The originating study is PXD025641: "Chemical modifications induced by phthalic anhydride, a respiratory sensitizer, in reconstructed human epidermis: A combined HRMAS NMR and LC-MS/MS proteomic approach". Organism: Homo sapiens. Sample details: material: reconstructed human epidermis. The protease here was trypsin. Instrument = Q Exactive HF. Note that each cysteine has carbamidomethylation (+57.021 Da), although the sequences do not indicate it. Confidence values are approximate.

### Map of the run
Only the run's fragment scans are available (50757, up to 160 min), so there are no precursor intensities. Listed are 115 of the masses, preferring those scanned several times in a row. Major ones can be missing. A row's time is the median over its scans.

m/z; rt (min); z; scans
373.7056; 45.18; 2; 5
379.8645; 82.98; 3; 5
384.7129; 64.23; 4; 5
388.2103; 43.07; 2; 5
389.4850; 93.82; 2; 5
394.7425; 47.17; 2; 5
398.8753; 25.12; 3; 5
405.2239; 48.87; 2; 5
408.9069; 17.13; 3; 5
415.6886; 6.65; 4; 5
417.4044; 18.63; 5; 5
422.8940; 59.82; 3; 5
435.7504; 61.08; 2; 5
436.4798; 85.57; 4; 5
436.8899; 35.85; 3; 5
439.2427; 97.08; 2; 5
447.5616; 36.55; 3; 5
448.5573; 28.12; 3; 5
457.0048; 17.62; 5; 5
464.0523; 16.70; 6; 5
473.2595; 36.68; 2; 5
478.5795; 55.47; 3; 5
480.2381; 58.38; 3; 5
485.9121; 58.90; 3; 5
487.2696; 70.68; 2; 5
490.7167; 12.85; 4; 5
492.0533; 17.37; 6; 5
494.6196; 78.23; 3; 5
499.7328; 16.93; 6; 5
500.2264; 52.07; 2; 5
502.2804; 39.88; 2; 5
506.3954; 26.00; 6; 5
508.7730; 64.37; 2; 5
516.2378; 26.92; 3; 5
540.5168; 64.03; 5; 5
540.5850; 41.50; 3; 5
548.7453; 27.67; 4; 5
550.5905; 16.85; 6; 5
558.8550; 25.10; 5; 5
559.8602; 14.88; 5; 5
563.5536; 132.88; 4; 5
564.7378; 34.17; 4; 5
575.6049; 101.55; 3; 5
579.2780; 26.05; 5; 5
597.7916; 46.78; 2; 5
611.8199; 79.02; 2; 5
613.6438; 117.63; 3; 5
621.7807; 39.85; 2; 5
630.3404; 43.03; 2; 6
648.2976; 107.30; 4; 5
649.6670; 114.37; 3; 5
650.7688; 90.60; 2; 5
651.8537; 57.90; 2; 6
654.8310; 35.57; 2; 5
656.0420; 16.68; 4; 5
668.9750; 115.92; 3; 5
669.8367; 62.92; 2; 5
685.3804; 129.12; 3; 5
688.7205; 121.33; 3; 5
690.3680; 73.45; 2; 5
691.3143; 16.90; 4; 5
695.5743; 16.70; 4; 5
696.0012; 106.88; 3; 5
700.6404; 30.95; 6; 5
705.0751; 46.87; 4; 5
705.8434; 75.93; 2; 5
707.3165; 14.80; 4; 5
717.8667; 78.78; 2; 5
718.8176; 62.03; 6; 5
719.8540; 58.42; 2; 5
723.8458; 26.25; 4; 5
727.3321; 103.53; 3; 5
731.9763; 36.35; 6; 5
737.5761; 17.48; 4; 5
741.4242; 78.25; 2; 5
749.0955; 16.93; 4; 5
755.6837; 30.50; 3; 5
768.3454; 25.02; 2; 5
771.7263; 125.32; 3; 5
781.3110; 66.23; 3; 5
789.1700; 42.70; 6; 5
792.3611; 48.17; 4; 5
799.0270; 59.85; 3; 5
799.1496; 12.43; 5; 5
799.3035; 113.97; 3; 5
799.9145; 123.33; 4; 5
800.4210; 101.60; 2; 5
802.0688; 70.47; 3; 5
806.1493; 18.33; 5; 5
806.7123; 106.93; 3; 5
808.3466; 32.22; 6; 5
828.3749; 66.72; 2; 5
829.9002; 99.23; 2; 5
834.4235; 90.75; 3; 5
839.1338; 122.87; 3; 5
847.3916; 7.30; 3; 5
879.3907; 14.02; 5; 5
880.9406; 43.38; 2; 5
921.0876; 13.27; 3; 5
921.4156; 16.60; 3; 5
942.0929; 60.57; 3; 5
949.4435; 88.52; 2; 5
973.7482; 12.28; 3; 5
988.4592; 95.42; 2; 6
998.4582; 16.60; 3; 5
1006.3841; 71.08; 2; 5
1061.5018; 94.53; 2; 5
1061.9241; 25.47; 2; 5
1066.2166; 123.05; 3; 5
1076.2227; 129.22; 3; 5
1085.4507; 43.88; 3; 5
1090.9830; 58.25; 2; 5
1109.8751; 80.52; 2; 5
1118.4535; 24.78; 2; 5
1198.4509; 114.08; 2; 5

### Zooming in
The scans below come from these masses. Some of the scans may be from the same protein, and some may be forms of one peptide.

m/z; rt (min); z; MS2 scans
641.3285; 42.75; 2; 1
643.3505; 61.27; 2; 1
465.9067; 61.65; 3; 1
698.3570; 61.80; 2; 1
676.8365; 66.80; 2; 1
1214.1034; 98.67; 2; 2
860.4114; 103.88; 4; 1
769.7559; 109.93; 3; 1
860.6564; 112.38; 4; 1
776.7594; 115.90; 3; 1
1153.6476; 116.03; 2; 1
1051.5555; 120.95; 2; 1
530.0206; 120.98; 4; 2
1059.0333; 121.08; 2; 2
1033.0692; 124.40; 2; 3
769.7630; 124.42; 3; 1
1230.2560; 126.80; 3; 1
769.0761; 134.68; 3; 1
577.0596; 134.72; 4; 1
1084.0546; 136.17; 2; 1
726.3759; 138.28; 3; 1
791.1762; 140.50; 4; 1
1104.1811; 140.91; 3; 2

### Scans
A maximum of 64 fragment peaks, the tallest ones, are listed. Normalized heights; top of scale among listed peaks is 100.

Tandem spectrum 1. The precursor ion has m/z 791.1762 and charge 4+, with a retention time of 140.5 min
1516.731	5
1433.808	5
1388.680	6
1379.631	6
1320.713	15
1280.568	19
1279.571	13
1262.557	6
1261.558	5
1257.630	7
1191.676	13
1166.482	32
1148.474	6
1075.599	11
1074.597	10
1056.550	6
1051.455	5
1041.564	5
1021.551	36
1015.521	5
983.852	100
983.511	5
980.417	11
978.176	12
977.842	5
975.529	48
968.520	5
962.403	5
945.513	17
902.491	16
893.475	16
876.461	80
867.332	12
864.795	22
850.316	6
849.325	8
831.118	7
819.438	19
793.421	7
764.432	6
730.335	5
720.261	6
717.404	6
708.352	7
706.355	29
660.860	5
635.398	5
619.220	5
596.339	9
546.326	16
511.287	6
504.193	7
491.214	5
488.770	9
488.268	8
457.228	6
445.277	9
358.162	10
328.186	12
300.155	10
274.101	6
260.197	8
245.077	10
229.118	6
Match: VLDELTLARTDLEMQIEGLKEELAYLR [0.99]
Fragment ions:
int LD: 229.118
int DE: 245.077
int IEG: 300.155
b3: 328.186
int LDE: 358.162
b4: 457.228
y8^2: 511.287
y10^2: 596.339
y5: 635.398
y11^2: 660.860
y12^2: 717.404
y6: 764.432
y20^3: 793.421
y21^3: 831.118
y22^3: 864.795
y7-NH3: 876.461
y7: 893.475
y23^3: 902.491
y24^3: 945.513
y25^3: 983.852
y8: 1021.551
y10: 1191.676
y11: 1320.713
y12: 1433.808

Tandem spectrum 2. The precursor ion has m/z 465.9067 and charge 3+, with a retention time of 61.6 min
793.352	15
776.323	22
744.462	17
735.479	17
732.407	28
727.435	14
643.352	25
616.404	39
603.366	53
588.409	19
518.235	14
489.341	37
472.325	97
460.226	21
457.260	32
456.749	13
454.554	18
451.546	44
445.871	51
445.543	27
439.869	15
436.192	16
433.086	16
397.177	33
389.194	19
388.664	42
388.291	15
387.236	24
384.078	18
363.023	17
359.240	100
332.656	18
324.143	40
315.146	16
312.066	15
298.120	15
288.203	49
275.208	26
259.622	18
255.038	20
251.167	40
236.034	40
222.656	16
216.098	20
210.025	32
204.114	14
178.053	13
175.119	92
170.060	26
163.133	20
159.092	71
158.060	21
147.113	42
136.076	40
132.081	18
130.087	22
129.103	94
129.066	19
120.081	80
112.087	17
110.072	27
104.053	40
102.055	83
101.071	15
Match: [Delta:H(2)C(2)]-KNHEEEMLALR [0.45] or something else [0.55]
Fragment ions:
immonium E: 102.055
immonium M: 104.053
immonium H: 110.072
immonium R-NH3: 112.087
y1: 175.119
b4-NH3^2: 259.622
y2: 288.203
b5-NH3^2: 324.143
b5^2: 332.656
y3: 359.240
b6-NH3^2: 388.664
b3-NH3: 389.194
b6^2: 397.177
precursor-NH3^3: 460.226
y4: 472.325
b4-NH3: 518.235
y5: 603.366
y6: 732.407
b6-NH3: 776.323
b6: 793.352

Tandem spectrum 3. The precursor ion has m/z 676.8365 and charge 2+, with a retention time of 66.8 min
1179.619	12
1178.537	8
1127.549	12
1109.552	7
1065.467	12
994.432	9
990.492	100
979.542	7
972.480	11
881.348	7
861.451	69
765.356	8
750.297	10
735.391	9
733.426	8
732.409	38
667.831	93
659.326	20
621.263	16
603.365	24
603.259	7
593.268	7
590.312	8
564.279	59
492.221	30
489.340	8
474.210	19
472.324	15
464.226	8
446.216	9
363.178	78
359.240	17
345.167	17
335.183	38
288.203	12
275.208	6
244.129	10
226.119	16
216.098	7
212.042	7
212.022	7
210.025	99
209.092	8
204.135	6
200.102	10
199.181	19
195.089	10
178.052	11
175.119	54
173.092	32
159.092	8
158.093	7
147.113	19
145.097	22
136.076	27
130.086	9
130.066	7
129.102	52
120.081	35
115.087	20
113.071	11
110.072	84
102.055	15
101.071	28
Match: KN[Ammonia-loss]HEEEMLALR [0.75] or something else [0.25]
Fragment ions:
immonium E: 102.055
immonium H: 110.072
y1-NH3: 158.093
y1: 175.119
b2-NH3: 209.092
b2: 226.119
y2: 288.203
a3: 335.183
b3-H2O: 345.167
y3: 359.240
b3: 363.178
a4: 464.226
y4: 472.324
b4-H2O: 474.210
b4: 492.221
y9^2: 564.279
a5: 593.268
y5: 603.365
b5: 621.263
precursor-H2O^2: 667.831
y6: 732.409
y7: 861.451
b7: 881.348
y8-H2O: 972.480
y8: 990.492
b8: 994.432
b9: 1065.467
y9-H2O: 1109.552
y9: 1127.549

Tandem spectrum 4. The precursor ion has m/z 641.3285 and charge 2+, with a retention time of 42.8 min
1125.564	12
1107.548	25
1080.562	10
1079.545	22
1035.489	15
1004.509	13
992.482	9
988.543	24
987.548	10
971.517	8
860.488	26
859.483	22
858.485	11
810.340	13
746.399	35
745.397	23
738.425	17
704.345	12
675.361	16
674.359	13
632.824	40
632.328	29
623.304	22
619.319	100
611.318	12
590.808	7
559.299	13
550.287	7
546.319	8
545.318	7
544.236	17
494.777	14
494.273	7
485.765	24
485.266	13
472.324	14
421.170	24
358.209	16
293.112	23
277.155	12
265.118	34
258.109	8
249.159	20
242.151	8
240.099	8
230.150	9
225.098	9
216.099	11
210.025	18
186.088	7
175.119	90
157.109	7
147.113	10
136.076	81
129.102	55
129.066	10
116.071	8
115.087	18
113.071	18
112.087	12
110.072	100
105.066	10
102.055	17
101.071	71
Match: TKYEHELALR + a sodium ion in place of a proton (+21.982 Da) (site open) [0.90]
Fragment ions:
immonium E: 102.055
immonium H: 110.072
immonium R-NH3: 112.087
immonium Y: 136.076
y1-H2O: 157.109
y1: 175.119
b2: 230.150
y4: 472.324
b4: 544.236
y9^2: 590.808
precursor-H2O^2: 632.328
precursor-NH3^2: 632.824
y6: 738.425
b6: 810.340
y8-NH3: 1035.489
a9: 1079.545
b9: 1107.548

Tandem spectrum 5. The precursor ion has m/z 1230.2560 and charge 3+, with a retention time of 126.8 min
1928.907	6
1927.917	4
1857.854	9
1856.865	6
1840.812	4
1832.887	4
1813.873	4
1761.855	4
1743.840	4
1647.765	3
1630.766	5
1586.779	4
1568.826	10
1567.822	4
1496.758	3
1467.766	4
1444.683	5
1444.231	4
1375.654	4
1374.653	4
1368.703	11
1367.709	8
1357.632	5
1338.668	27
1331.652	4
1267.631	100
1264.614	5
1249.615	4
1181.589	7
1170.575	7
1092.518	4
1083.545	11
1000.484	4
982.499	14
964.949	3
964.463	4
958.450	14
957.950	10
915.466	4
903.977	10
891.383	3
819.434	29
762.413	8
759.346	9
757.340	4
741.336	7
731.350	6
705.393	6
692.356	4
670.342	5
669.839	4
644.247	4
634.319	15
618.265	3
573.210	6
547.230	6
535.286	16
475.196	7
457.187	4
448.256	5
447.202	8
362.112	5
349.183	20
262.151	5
Match: GSCGIGGGIGGGSSRISSVLAGGSCRAPSTYGGGLSVSSR with an M+3 precursor [0.90]
Fragment ions:
y2: 262.151
y3: 349.183
b4: 362.112
a5: 447.202
y4: 448.256
b5-H2O: 457.187
b5: 475.196
y5: 535.286
y13^2: 634.319
y14^2: 669.839
y14^2 isotope: 670.342
y7: 705.393
a9: 731.350
b9-H2O: 741.336
b9: 759.346
y8: 762.413
y9: 819.434
b23-NH3^2: 964.463
y10: 982.499
y11: 1083.545
y12: 1170.575
y13-H2O: 1249.615
y13: 1267.631
y14: 1338.668
b21-NH3: 1813.873
b23-NH3: 1927.917
b23-NH3 isotope: 1928.907

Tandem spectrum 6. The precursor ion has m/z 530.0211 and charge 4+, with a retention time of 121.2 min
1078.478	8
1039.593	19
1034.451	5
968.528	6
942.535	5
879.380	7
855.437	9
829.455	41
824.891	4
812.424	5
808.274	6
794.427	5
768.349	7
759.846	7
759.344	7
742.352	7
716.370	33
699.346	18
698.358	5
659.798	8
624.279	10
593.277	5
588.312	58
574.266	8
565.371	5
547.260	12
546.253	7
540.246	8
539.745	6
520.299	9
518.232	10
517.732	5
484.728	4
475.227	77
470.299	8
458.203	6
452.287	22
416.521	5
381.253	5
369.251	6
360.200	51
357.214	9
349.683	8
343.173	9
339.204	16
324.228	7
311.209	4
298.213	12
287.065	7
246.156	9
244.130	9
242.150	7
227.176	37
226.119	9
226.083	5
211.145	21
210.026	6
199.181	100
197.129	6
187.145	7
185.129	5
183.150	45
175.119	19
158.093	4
Match: IIAATIENAQPILQIDNAR plus an iron(III) ion in place of three protons (+52.911 Da), site not determined [0.90]
Fragment ions:
y1-NH3: 158.093
y1: 175.119
int PI-CO: 183.150
int IA: 185.129
a2: 199.181
int PI: 211.145
int QP: 226.119
b2: 227.176
int LQ: 242.150
int AAT: 244.130
y2: 246.156
b3: 298.213
int PIL: 324.228
int QPI: 339.204
y3-NH3: 343.173
y6-H2O^2: 349.683
int IAAT: 357.214
y3: 360.200
b4: 369.251
b5-H2O: 452.287
y4-NH3: 458.203
b5: 470.299
y4: 475.227
y9^2: 520.299
b6-H2O: 565.371
y5: 588.312
y6-H2O: 698.358
y6-NH3: 699.346
y6: 716.370
y7-NH3: 812.424
y7: 829.455
b8: 879.380
y8: 942.535
y9: 1039.593
b10: 1078.478

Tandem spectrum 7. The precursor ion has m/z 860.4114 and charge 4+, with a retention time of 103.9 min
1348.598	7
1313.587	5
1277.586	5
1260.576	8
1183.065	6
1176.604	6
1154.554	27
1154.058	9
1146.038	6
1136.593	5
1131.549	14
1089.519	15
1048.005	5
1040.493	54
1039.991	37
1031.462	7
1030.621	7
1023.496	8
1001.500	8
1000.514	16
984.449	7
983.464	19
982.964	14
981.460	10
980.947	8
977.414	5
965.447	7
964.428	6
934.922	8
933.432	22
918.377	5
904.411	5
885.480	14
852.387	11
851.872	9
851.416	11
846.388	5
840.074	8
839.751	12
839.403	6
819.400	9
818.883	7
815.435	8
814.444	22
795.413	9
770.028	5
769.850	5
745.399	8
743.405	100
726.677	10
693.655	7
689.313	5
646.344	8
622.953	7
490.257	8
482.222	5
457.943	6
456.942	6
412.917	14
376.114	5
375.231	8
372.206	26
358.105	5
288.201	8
Match: KNHEEEMNALRGQVGGDVNVEMDAAPGVDLSR with an M+1 precursor [0.50] or KNHEEEMLALRGQTGGDVNVEMDAAPGVDLSR [0.40]
Different peptides fit this precursor.
Fragment ions, taking the likeliest candidate:
y7^2: 372.206
y3: 375.231
y4: 490.257
y6: 646.344
b19^3: 693.655
b20^3: 726.677
y7: 743.405
y8: 814.444
b14^2: 818.883
y9: 885.480
b17^2: 933.432
b18^2: 982.964
b28^3: 983.464
y10: 1000.514
b19-NH3^2: 1031.462
b19^2: 1039.991
b19^2 isotope: 1040.493
b20^2: 1089.519
y11: 1131.549
b21^2: 1154.058
b21^2 isotope: 1154.554
y12: 1260.576

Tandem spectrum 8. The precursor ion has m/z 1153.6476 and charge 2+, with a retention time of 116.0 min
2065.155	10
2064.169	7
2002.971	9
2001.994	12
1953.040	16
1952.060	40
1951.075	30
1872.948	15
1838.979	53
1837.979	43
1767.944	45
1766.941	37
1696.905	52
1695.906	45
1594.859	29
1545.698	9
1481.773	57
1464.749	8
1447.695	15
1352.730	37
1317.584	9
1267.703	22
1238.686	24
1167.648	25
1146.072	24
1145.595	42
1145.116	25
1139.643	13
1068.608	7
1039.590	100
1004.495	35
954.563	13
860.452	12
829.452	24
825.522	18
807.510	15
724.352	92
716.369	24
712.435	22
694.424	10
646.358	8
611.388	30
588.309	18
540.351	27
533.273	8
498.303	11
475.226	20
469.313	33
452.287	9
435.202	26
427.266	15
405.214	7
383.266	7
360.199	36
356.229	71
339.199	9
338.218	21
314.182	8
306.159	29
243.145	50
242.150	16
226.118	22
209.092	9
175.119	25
Against scan 6, the neutral mass is about 189.23 Da heavier. Shared peaks include scan 6's y1, y3, y4, y5, y6, y7 and y9. Shifted by that mass: scan 6's b8 to 1068.608 (b10 here), b10 to 1267.703 (b12 here).
Match: NKIIAATIENAQPILQIDNAR [0.99]
Fragment ions:
y1: 175.119
b2-NH3: 226.118
int LQ: 242.150
b2: 243.145
b3-H2O: 338.218
b3-NH3: 339.199
b3: 356.229
y3: 360.199
b4-NH3: 452.287
b4: 469.313
y4: 475.226
b5: 540.351
y5: 588.309
b6: 611.388
b7-H2O: 694.424
b7: 712.435
y6: 716.369
b8-H2O: 807.510
b8: 825.522
y7: 829.452
b9: 954.563
y9: 1039.590
b10: 1068.608
b11: 1139.643
y10: 1167.648
y11: 1238.686
b12: 1267.703
y12: 1352.730
y13-NH3: 1464.749
y13: 1481.773
y14: 1594.859
y15: 1695.906
y15 isotope: 1696.905
y16: 1766.941
y16 isotope: 1767.944
y17: 1837.979
y17 isotope: 1838.979
y18: 1951.075

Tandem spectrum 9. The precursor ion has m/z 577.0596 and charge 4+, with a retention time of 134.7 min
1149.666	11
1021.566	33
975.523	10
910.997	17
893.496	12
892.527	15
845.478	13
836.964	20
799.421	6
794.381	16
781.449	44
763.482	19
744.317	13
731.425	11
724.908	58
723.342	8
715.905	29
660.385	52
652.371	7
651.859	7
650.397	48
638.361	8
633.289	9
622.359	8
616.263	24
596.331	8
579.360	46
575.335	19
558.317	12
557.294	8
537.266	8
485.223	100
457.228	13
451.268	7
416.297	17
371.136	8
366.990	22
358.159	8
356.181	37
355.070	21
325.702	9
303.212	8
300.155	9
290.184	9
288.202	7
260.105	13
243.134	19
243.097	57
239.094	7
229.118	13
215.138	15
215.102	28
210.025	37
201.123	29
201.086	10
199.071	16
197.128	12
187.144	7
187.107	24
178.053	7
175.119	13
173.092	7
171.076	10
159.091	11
Match: [Delta:H(2)C(2)]-TDLEMQIEGLKEELAYLRK [0.85] or something else [0.15]
Fragment ions:
int DL-CO: 201.123
a2: 215.102
int LE-CO: 215.138
int DL: 229.118
b2: 243.097
int LE: 243.134
int MQ: 260.105
y4^2: 290.184
int IEG: 300.155
y2: 303.212
y5^2: 325.702
b3: 356.181
int DLE: 358.159
y3: 416.297
a4: 457.228
b4: 485.223
y9^2: 575.335
y4: 579.360
b5: 616.263
y5: 650.397
y11^2: 660.385
y12-H2O^2: 715.905
y12^2: 724.908
b6: 744.317
y6: 763.482
y13^2: 781.449
y14-NH3^2: 836.964
y14^2: 845.478
y7: 892.527
y15^2: 910.997
y16^2: 975.523
y8: 1021.566
y9: 1149.666

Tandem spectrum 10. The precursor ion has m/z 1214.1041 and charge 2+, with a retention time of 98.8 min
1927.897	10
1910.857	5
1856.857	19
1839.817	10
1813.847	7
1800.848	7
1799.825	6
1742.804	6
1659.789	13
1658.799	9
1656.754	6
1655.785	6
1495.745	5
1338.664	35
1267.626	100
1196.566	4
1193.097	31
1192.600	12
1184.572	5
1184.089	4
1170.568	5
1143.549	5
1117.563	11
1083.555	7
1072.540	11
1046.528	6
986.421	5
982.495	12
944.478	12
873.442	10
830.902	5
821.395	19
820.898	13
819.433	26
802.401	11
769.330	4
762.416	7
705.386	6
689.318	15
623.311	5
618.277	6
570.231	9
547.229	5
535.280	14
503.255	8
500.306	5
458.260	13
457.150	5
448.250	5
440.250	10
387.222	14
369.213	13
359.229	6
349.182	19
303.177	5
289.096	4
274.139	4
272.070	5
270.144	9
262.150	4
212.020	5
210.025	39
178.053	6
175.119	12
Match: ISSVLAGGSCR[Deamidated]APSTYGGGLSVSSR [0.90]
Fragment ions:
y1: 175.119
y2: 262.150
b3-H2O: 270.144
int SSV: 274.139
y3: 349.182
a4: 359.229
b4-H2O: 369.213
b4: 387.222
y4: 448.250
b5: 500.306
y5: 535.280
y7: 705.386
y8: 762.416
y9-NH3: 802.401
y9: 819.433
y10: 982.495
y11: 1083.555
b12-NH3: 1143.549
y12: 1170.568
y13: 1267.626
y14: 1338.664
y15: 1495.745
y16: 1655.785
y17: 1742.804
y18: 1799.825
y19-NH3: 1839.817
y19: 1856.857
y20-NH3: 1910.857
y20: 1927.897

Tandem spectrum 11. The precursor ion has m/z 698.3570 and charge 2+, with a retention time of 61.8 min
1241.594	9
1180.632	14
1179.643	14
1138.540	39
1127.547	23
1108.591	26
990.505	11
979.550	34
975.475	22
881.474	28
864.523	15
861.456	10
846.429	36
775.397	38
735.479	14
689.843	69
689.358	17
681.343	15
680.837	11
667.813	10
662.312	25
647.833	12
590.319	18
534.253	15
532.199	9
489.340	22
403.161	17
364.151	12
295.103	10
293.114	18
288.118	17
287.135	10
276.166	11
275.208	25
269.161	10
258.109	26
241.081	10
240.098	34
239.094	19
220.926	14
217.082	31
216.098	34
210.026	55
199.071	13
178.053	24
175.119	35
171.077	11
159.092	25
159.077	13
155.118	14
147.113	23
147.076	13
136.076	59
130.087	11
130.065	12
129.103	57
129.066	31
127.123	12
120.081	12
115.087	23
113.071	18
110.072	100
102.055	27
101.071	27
Match: unassigned

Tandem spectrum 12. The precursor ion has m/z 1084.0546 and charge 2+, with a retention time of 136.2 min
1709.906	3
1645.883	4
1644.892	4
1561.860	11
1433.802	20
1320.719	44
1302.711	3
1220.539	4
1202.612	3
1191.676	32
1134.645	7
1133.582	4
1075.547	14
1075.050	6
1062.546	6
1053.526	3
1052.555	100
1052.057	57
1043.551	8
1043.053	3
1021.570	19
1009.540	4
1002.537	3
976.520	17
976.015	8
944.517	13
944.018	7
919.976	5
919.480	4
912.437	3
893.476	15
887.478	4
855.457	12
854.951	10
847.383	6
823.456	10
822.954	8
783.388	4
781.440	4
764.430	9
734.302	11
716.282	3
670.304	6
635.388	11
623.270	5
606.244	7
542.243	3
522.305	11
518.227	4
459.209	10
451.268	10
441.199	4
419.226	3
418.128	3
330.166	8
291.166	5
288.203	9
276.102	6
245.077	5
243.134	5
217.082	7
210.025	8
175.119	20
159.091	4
Compared with scan 1, the neutral mass is about 994.58 Da lighter. Shared peaks include scan 1's y5, y6, y7, y8, y10, y11 and y12.
Match: TDLEM[Oxidation]QIEGLKEELAYLR [0.99]
Fragment ions:
y1: 175.119
b2: 217.082
int LE: 243.134
int M[Oxidation]Q: 276.102
y2: 288.203
b3: 330.166
b4-H2O: 441.199
y3: 451.268
b4: 459.209
int LEM[Oxidation]Q: 518.227
y4: 522.305
b5-CH4SO: 542.243
b5: 606.244
y5: 635.388
b6-CH4SO: 670.304
b6: 734.302
y6: 764.430
y13^2: 781.440
b7-CH4SO: 783.388
y14-CH4SO^2: 822.954
y14-CH4SO^2 isotope: 823.456
b7: 847.383
y14^2: 854.951
y14^2 isotope: 855.457
y15-CH4SO^2: 887.478
y7: 893.476
b8-CH4SO: 912.437
y15^2: 919.480
y15^2 isotope: 919.976
y16-CH4SO^2: 944.018
y16-CH4SO^2 isotope: 944.517
y16^2: 976.015
y16^2 isotope: 976.520
y8: 1021.570
precursor-CH4SO^2: 1052.057
precursor-CH4SO^2 isotope: 1052.555
precursor-H2O^2: 1075.050
precursor-NH3^2: 1075.547
y9: 1134.645
y10: 1191.676
y11-H2O: 1302.711
y11: 1320.719
y12: 1433.802
y13: 1561.860
y14-CH4SO: 1644.892
y14-CH4SO isotope: 1645.883

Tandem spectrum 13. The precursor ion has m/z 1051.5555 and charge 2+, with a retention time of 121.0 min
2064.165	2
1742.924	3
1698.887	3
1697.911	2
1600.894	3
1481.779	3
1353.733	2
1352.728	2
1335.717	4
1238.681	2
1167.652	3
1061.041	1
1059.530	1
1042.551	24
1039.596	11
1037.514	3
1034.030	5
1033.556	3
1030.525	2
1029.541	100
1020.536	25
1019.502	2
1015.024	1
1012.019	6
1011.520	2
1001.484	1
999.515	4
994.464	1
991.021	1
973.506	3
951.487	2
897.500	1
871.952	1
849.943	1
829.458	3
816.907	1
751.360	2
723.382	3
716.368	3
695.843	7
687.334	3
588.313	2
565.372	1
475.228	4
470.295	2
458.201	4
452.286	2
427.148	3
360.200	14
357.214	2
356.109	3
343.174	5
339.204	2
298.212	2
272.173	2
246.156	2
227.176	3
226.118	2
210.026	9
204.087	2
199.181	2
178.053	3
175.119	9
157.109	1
Against scan 6, this peptide measures about 14.96 Da lighter. Recurring here: that scan's y1, y2, y3, y4, y5, y6, y7 and y9.
Match: IIAATIENAQPILQIDNAR with a potassium ion in place of a proton (+37.956 Da) (unlocalised) [0.90]
Fragment ions:
y1-H2O: 157.109
y1: 175.119
a2: 199.181
b2: 227.176
y2: 246.156
b3: 298.212
int QPI: 339.204
y3-NH3: 343.174
int IAAT: 357.214
y3: 360.200
b5-H2O: 452.286
y4-NH3: 458.201
b5: 470.295
y4: 475.228
b6-H2O: 565.372
y5: 588.313
y6: 716.368
y13-H2O^2: 751.360
y14^2: 816.907
y7: 829.458
y9: 1039.596
precursor-H2O^2: 1042.551
y10: 1167.652
y11: 1238.681
y12-NH3: 1335.717
y12: 1352.728
y12 isotope: 1353.733
b16: 1742.924

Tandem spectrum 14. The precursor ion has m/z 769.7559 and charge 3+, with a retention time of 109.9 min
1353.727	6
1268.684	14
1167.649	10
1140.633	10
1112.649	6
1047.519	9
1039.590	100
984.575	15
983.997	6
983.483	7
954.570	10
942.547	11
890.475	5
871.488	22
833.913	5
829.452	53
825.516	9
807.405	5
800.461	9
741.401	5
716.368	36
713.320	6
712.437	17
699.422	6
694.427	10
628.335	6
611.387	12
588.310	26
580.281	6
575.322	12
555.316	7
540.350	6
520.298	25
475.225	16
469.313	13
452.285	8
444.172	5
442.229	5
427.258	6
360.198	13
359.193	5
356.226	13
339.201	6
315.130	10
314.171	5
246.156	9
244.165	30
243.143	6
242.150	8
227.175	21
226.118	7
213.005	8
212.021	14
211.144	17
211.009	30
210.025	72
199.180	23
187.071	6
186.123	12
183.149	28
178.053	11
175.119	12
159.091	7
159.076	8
Compared with scan 8, the neutral mass is about 0.97 Da heavier. The peaks in common include scan 8's y1, y3, y4, y5, y6, y7, y9 and y10. Shifted by that mass: that scan's b11 to 1140.633, b12 to 1268.684.
Match: NKIIAATIEN[Deamidated]AQPILQIDNAR [0.90]
Fragment ions:
int N[Deamidated]A-CO: 159.076
y1: 175.119
int PI-CO: 183.149
int N[Deamidated]A: 187.071
int II-CO: 199.180
int PI: 211.144
b2-NH3: 226.118
int II: 227.175
int LQ: 242.150
b2: 243.143
y2: 246.156
int N[Deamidated]AQ: 315.130
b3-NH3: 339.201
b3: 356.226
y3: 360.198
int EN[Deamidated]AQ: 444.172
b4-NH3: 452.285
b4: 469.313
y4: 475.225
y9^2: 520.298
b5: 540.350
y10-H2O^2: 575.322
y5: 588.310
b6: 611.387
b7-H2O: 694.427
b7: 712.437
y6: 716.368
b8: 825.516
y7: 829.452
y9: 1039.590
b11: 1140.633
y10: 1167.649
b12: 1268.684

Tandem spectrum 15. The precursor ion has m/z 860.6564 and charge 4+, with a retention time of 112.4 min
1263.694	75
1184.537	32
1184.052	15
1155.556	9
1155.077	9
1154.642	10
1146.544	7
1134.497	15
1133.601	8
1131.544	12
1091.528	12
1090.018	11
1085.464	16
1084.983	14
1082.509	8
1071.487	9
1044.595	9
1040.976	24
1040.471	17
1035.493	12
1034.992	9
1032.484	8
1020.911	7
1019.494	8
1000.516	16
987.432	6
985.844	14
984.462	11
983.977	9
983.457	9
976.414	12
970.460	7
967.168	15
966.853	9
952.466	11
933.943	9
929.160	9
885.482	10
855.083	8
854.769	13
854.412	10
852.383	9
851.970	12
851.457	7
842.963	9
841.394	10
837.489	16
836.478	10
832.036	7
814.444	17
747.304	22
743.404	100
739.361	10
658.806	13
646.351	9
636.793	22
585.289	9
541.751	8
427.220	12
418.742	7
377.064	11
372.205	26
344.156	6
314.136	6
Match: KNHEEEMLALRGQTGGDVN[Deamidated]VEMDAAPGVDLSR [0.55] or KNHEEEMLALR[Deamidated]GQTGGDVNVEMDAAPGVDLSR [0.10] or KNHEEEMLALRGQTGGDVNVEMDAAPGVDLSR with an M+1 precursor [0.05] or something else [0.30]
Fragment ions, taking the likeliest candidate:
int GQTG: 344.156
y7^2: 372.205
b9^2: 541.751
y6: 646.351
y7: 743.404
y8: 814.444
b23^3: 852.383
y9: 885.482
b17^2: 933.943
b18^2: 983.457
y10: 1000.516
b19-NH3^2: 1032.484
b19^2: 1040.976
b9: 1082.509
y11: 1131.544
b21-NH3^2: 1146.544

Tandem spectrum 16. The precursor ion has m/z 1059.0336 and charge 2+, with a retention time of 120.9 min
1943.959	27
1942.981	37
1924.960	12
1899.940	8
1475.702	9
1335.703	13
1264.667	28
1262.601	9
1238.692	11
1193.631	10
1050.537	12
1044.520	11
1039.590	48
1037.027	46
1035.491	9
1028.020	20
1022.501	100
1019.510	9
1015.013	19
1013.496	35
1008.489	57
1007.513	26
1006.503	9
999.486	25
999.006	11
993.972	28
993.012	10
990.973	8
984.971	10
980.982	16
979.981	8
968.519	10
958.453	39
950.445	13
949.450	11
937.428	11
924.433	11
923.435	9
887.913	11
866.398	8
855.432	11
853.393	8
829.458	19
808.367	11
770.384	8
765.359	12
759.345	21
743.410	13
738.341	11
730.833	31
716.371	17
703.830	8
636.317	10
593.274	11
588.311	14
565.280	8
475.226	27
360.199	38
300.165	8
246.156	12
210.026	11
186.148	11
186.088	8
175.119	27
Same neutral mass as scan 6, in a different charge state and at about the same time. The peaks in common include that scan's y1, y2, y3, y4, y5, y6, y7 and y9.
Match: IIAATIENAQPILQIDNAR with an iron(III) ion in place of three protons (+52.911 Da) (unlocalised) [0.90]
Fragment ions:
y1: 175.119
y2: 246.156
y3: 360.199
y4: 475.226
y5: 588.311
y6: 716.371
y7: 829.458
y15-NH3^2: 866.398
y17-NH3^2: 937.428
y18-NH3^2: 993.972
y9: 1039.590
y11: 1238.692
y12-NH3: 1335.703

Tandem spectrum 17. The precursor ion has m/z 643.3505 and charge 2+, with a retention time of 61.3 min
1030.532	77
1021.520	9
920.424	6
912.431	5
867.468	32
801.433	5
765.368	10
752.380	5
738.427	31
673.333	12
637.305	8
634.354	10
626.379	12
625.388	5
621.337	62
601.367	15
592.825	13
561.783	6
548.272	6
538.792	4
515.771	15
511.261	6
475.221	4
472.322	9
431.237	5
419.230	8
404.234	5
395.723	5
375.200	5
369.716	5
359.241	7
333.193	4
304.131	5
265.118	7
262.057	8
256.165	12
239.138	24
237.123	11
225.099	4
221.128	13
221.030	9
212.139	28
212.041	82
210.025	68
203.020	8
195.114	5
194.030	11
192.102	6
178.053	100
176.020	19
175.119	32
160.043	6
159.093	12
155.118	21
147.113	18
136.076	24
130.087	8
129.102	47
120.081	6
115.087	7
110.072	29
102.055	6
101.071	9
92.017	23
Match: unassigned

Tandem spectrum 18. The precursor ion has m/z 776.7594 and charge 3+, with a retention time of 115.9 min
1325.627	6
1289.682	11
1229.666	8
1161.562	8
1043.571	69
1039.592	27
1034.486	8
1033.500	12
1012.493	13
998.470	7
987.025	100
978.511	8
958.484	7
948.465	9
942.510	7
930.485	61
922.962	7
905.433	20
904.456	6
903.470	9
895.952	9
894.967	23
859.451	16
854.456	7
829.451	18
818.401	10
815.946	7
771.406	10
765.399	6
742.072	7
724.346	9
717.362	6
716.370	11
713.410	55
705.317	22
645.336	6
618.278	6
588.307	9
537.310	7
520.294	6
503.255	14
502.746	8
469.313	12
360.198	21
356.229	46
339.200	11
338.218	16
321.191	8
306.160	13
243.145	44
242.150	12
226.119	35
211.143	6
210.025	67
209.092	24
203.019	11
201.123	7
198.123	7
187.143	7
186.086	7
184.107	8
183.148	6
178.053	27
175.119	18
Compared with scan 8, the neutral mass is about 21.98 Da heavier. The peaks in common include that scan's b3, b4, y1, y3, y5, y6, y7 and y9. Shifted by that mass: that scan's b12 to 1289.682.
Match: NKIIAATIENAQPILQIDNAR, carrying a sodium ion in place of a proton (+21.982 Da) at an undetermined site [0.90]
Fragment ions:
y1: 175.119
int PI-CO: 183.148
int NA: 186.086
int PI: 211.143
b2-NH3: 226.119
int LQ: 242.150
b2: 243.145
b3-H2O: 338.218
b3-NH3: 339.200
b3: 356.229
y3: 360.198
b4: 469.313
y9^2: 520.294
y5: 588.307
y6: 716.370
y7: 829.451
y15^2: 859.451
y16^2: 894.967
y17^2: 930.485
y18-NH3^2: 978.511
y18^2: 987.025
y9: 1039.592
y19^2: 1043.571
b12: 1289.682

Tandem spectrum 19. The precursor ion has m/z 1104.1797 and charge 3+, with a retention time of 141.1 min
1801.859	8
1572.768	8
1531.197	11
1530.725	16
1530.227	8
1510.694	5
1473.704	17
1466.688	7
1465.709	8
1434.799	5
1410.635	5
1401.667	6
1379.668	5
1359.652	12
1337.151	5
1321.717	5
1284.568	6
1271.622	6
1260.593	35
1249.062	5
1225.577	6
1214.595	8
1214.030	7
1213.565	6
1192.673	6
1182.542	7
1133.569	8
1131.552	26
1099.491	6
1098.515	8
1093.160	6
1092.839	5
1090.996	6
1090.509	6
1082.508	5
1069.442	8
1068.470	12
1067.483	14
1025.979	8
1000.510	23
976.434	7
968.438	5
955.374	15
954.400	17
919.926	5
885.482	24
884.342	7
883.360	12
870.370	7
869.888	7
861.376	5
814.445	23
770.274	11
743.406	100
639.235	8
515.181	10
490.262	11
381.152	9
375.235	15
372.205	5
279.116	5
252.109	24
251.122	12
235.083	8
Match: NHEEEMLALRGQTGGDVNVEMDAAPGVDLSR [0.90]
Fragment ions:
b2-NH3: 235.083
b2: 252.109
y7^2: 372.205
y3: 375.235
b3: 381.152
y4: 490.262
b5: 639.235
y7: 743.406
b6: 770.274
y8: 814.445
b16-NH3^2: 861.376
b16^2: 869.888
b7: 883.360
y9: 885.482
b8: 954.400
b18^2: 976.434
y10: 1000.510
b19^2: 1025.979
b9: 1067.483
b20^2: 1090.509
precursor-NH3^3: 1098.515
y11: 1131.552
y24^2: 1214.595
b23^2: 1249.062
y12: 1260.593
b24^2: 1284.568
y13: 1359.652
y28^2: 1465.709
y14: 1473.704
y29^2: 1530.227
y29^2 isotope: 1530.725
y15: 1572.768
y18: 1801.859

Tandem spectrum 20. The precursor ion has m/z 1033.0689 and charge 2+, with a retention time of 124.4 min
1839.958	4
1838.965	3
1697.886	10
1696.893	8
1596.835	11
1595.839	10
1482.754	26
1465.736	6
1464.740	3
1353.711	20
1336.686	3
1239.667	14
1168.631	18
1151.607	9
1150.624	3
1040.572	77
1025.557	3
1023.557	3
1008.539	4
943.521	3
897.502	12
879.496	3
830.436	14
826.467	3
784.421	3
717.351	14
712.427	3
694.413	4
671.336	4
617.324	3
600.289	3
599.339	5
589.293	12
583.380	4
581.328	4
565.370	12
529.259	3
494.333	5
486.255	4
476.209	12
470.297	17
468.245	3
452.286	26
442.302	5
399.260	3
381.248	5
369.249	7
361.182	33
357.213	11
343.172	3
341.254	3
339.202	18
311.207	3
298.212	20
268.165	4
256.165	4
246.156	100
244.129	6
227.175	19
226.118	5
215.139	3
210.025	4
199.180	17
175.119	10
Compared with scan 14, this peptide measures about 242.12 Da lighter. The peaks in common include that scan's y1 and y2. Moved by the same mass: that scan's b8 to 583.380 (b6 here).
Match: IIAATIENAQPILQIDN[Deamidated]AR [0.99]
Fragment ions:
y1: 175.119
a2: 199.180
int TI: 215.139
int QP: 226.118
b2: 227.175
int AAT: 244.129
y2: 246.156
int IAA: 256.165
b3: 298.212
int QPI: 339.202
a4: 341.254
y3-H2O: 343.172
int IAAT: 357.213
y3: 361.182
b4: 369.249
a5: 442.302
b5-H2O: 452.286
b5: 470.297
y4: 476.209
b6-H2O: 565.370
b6: 583.380
y5: 589.293
b7-H2O: 694.413
b7: 712.427
y6: 717.351
b8: 826.467
y7: 830.436
b9-H2O: 879.496
b9: 897.502
y8: 943.521
b10-NH3: 1008.539
b10: 1025.557
y9: 1040.572
y10-H2O: 1150.624
y10-NH3: 1151.607
y10: 1168.631
y11: 1239.667
y12-NH3: 1336.686
y12: 1353.711
y13-H2O: 1464.740
y13-NH3: 1465.736
y13: 1482.754
y14: 1595.839
y14 isotope: 1596.835
y15: 1696.893
y15 isotope: 1697.886
y17: 1838.965
y17 isotope: 1839.958

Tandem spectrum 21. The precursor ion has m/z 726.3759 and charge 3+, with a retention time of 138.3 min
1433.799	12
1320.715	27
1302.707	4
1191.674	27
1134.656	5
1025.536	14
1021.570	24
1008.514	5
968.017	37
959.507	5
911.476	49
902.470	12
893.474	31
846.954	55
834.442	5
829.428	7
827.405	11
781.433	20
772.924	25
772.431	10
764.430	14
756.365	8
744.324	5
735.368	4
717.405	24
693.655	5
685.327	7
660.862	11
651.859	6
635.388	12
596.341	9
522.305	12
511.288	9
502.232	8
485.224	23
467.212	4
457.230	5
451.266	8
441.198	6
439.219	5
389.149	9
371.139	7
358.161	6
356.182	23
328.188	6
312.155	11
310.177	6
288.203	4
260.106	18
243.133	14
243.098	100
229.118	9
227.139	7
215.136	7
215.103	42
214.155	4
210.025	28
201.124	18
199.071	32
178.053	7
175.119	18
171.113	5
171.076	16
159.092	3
Relative to scan 9, the neutral mass is about 128.10 Da lighter. Recurring here: that scan's b2, b3, b4 and b6. Moved by the same mass: scan 9's y4 to 451.266 (y3 here), y5 to 522.305 (y4 here), y6 to 635.388 (y5 here), y7 to 764.430 (y6 here), y8 to 893.474 (y7 here).
Match: [Delta:H(2)C(2)]-TDLEMQIEGLKEELAYLR [0.65] or something else [0.35]
Fragment ions:
int GL: 171.113
y1: 175.119
int DL-CO: 201.124
a2: 215.103
int DL: 229.118
b2: 243.098
int LE: 243.133
int MQ: 260.106
y2: 288.203
a3: 328.188
b3: 356.182
int DLE: 358.161
int EMQ-H2O: 371.139
int EMQ: 389.149
y3: 451.266
a4: 457.230
b4-H2O: 467.212
b4: 485.224
int LEMQ: 502.232
y8^2: 511.288
y4: 522.305
y10^2: 596.341
y5: 635.388
y11-H2O^2: 651.859
y11^2: 660.862
y12^2: 717.405
b6: 744.324
y6: 764.430
y13-H2O^2: 772.431
y13-NH3^2: 772.924
y13^2: 781.433
y14^2: 846.954
y7: 893.474
y15-H2O^2: 902.470
y15^2: 911.476
y16-NH3^2: 959.507
y16^2: 968.017
y8: 1021.570
y17^2: 1025.536
y9: 1134.656
y10: 1191.674
y11-H2O: 1302.707
y11: 1320.715
y12: 1433.799

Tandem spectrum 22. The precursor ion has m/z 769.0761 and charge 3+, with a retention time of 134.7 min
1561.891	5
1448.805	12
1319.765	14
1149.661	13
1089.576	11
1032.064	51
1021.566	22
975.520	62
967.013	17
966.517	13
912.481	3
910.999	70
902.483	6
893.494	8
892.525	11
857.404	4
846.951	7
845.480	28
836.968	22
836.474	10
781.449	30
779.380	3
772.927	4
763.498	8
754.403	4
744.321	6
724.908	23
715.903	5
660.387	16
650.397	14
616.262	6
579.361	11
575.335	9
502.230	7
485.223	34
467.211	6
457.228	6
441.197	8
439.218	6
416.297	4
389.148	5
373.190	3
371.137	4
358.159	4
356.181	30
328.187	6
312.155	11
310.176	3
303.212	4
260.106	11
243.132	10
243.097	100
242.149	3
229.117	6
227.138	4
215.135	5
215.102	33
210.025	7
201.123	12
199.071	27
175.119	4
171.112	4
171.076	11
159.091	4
Same neutral mass as scan 9, in a different charge state and at about the same time. The peaks in common include scan 9's y9, y9^2, y11^2, y12^2, y13^2, y14^2, y15^2 and y16^2.
Match: [Delta:H(2)C(2)]-TDLEMQIEGLKEELAYLRK [0.80] or something else [0.20]
Fragment ions:
int GL: 171.112
int DL-CO: 201.123
a2: 215.102
int DL: 229.117
int QI: 242.149
b2: 243.097
int LE: 243.132
int MQ: 260.106
y2: 303.212
a3: 328.187
b3: 356.181
int DLE: 358.159
int EMQ-H2O: 371.137
int MQI: 373.190
int EMQ: 389.148
y3: 416.297
a4: 457.228
b4-H2O: 467.211
b4: 485.223
int LEMQ: 502.230
y9^2: 575.335
y4: 579.361
b5: 616.262
y5: 650.397
y11^2: 660.387
y12-H2O^2: 715.903
y12^2: 724.908
b6: 744.321
y13^2: 781.449
y14-H2O^2: 836.474
y14-NH3^2: 836.968
y14^2: 845.480
b7: 857.404
y7: 892.525
y15-NH3^2: 902.483
y15^2: 910.999
y16-H2O^2: 966.517
y16-NH3^2: 967.013
y16^2: 975.520
y8: 1021.566
y17^2: 1032.064
y18^2: 1089.576
y9: 1149.661
y11: 1319.765
y12: 1448.805
y13: 1561.891

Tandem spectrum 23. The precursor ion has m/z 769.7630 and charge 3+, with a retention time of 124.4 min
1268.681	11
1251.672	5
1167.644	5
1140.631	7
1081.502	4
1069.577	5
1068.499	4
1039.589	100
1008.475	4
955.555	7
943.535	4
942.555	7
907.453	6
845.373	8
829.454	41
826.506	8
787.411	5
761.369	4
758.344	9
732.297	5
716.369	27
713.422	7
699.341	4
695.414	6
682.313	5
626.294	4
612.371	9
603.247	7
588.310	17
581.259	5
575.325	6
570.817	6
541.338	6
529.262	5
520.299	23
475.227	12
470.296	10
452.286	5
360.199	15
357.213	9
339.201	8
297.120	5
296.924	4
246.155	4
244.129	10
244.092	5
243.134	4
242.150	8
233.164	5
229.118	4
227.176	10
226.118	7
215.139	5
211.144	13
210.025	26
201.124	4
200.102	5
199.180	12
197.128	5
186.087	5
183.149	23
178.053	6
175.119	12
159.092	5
Same precursor as scan 14, but 14 min later. A modification may sit on another residue here, which would move the fragments between the two sites. Recurring here: scan 14's y3, y4, y5, y6, y7, y9, y9^2 and y10.
Match: N[Deamidated]KIIAATIENAQPILQIDNAR [0.99]
Fragment ions:
y1: 175.119
int PI-CO: 183.149
int NA: 186.087
int TI-H2O: 197.128
int II-CO: 199.180
int AQ: 200.102
int ID-CO: 201.124
int PI: 211.144
int TI: 215.139
b2-H2O: 226.118
int II: 227.176
int ID: 229.118
int LQ: 242.150
int IE: 243.134
int EN: 244.092
b2: 244.129
y2: 246.155
b3-H2O: 339.201
b3: 357.213
y3: 360.199
b4-H2O: 452.286
b4: 470.296
y4: 475.227
y9^2: 520.299
b5: 541.338
b11^2: 570.817
y10-H2O^2: 575.325
y5: 588.310
b6: 612.371
b7-H2O: 695.414
y6-NH3: 699.341
b7: 713.422
y6: 716.369
b8: 826.506
y7: 829.454
b9: 955.555
y9: 1039.589
b10: 1069.577
b11: 1140.631
y10: 1167.644
b12-NH3: 1251.672
b12: 1268.681

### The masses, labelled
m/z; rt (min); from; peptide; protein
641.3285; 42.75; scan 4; TKYEHELALR plus a sodium ion in place of a proton (+21.982 Da), site not determined; KRT16 (or a close relative)
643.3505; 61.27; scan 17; unassigned; -
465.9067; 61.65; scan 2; [Delta:H(2)C(2)]-KNHEEEMLALR (only a guess); KRT16 (or a close relative), if the peptide is right
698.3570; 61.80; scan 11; unassigned; -
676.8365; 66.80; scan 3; KN[Ammonia-loss]HEEEMLALR (uncertain); KRT16 (or a close relative), if the peptide is right
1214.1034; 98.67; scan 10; ISSVLAGGSCR[Deamidated]APSTYGGGLSVSSR; KRT16 (or a close relative)
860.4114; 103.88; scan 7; KNHEEEMNALRGQVGGDVNVEMDAAPGVDLSR with an M+1 precursor (only a guess); KRT14 (or a close relative), if the peptide is right
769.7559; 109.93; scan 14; NKIIAATIEN[Deamidated]AQPILQIDNAR; KRT16 (or a close relative)
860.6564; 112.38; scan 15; KNHEEEMLALRGQTGGDVN[Deamidated]VEMDAAPGVDLSR (uncertain); KRT16 (or a close relative), if the peptide is right
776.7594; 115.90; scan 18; NKIIAATIENAQPILQIDNAR with a sodium ion in place of a proton (+21.982 Da); the site is not settled; KRT16 (or a close relative)
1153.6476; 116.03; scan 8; NKIIAATIENAQPILQIDNAR; KRT16 (or a close relative)
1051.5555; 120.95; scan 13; IIAATIENAQPILQIDNAR, carrying a potassium ion in place of a proton (+37.956 Da) at an undetermined site; KRT16 (or a close relative)
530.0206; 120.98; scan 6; IIAATIENAQPILQIDNAR and an iron(III) ion in place of three protons (+52.911 Da), position not fixed by the fragments; KRT16 (or a close relative)
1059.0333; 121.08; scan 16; IIAATIENAQPILQIDNAR + an iron(III) ion in place of three protons (+52.911 Da) (site open); KRT16 (or a close relative)
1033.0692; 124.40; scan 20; IIAATIENAQPILQIDN[Deamidated]AR; KRT16 (or a close relative)
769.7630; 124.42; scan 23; N[Deamidated]KIIAATIENAQPILQIDNAR; KRT16 (or a close relative)
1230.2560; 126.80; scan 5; GSCGIGGGIGGGSSRISSVLAGGSCRAPSTYGGGLSVSSR with an M+3 precursor; KRT16 (or a close relative)
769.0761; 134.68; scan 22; [Delta:H(2)C(2)]-TDLEMQIEGLKEELAYLRK (uncertain); KRT16 (or a close relative), if the peptide is right
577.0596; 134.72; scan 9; [Delta:H(2)C(2)]-TDLEMQIEGLKEELAYLRK; KRT16 (or a close relative)
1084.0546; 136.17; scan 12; TDLEM[Oxidation]QIEGLKEELAYLR; KRT16 (or a close relative)
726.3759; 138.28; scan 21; [Delta:H(2)C(2)]-TDLEMQIEGLKEELAYLR (uncertain); KRT16 (or a close relative), if the peptide is right
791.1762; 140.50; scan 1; VLDELTLARTDLEMQIEGLKEELAYLR; KRT16 (or a close relative)
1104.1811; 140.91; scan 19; NHEEEMLALRGQTGGDVNVEMDAAPGVDLSR; KRT16 (or a close relative)

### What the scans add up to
- Scans 1, 4, 5, 6, 8, 9, 10, 12, 13, 14, 16, 18, 19, 20 and 23: 9 peptides of Keratin, type I cytoskeletal 16 (KRT16, P08779). These scans cover residues 16-55, 176-196, 204-213 and 226-284 of its 473 residues. Scans 2, 3, 15, 21 and 22 may belong here too.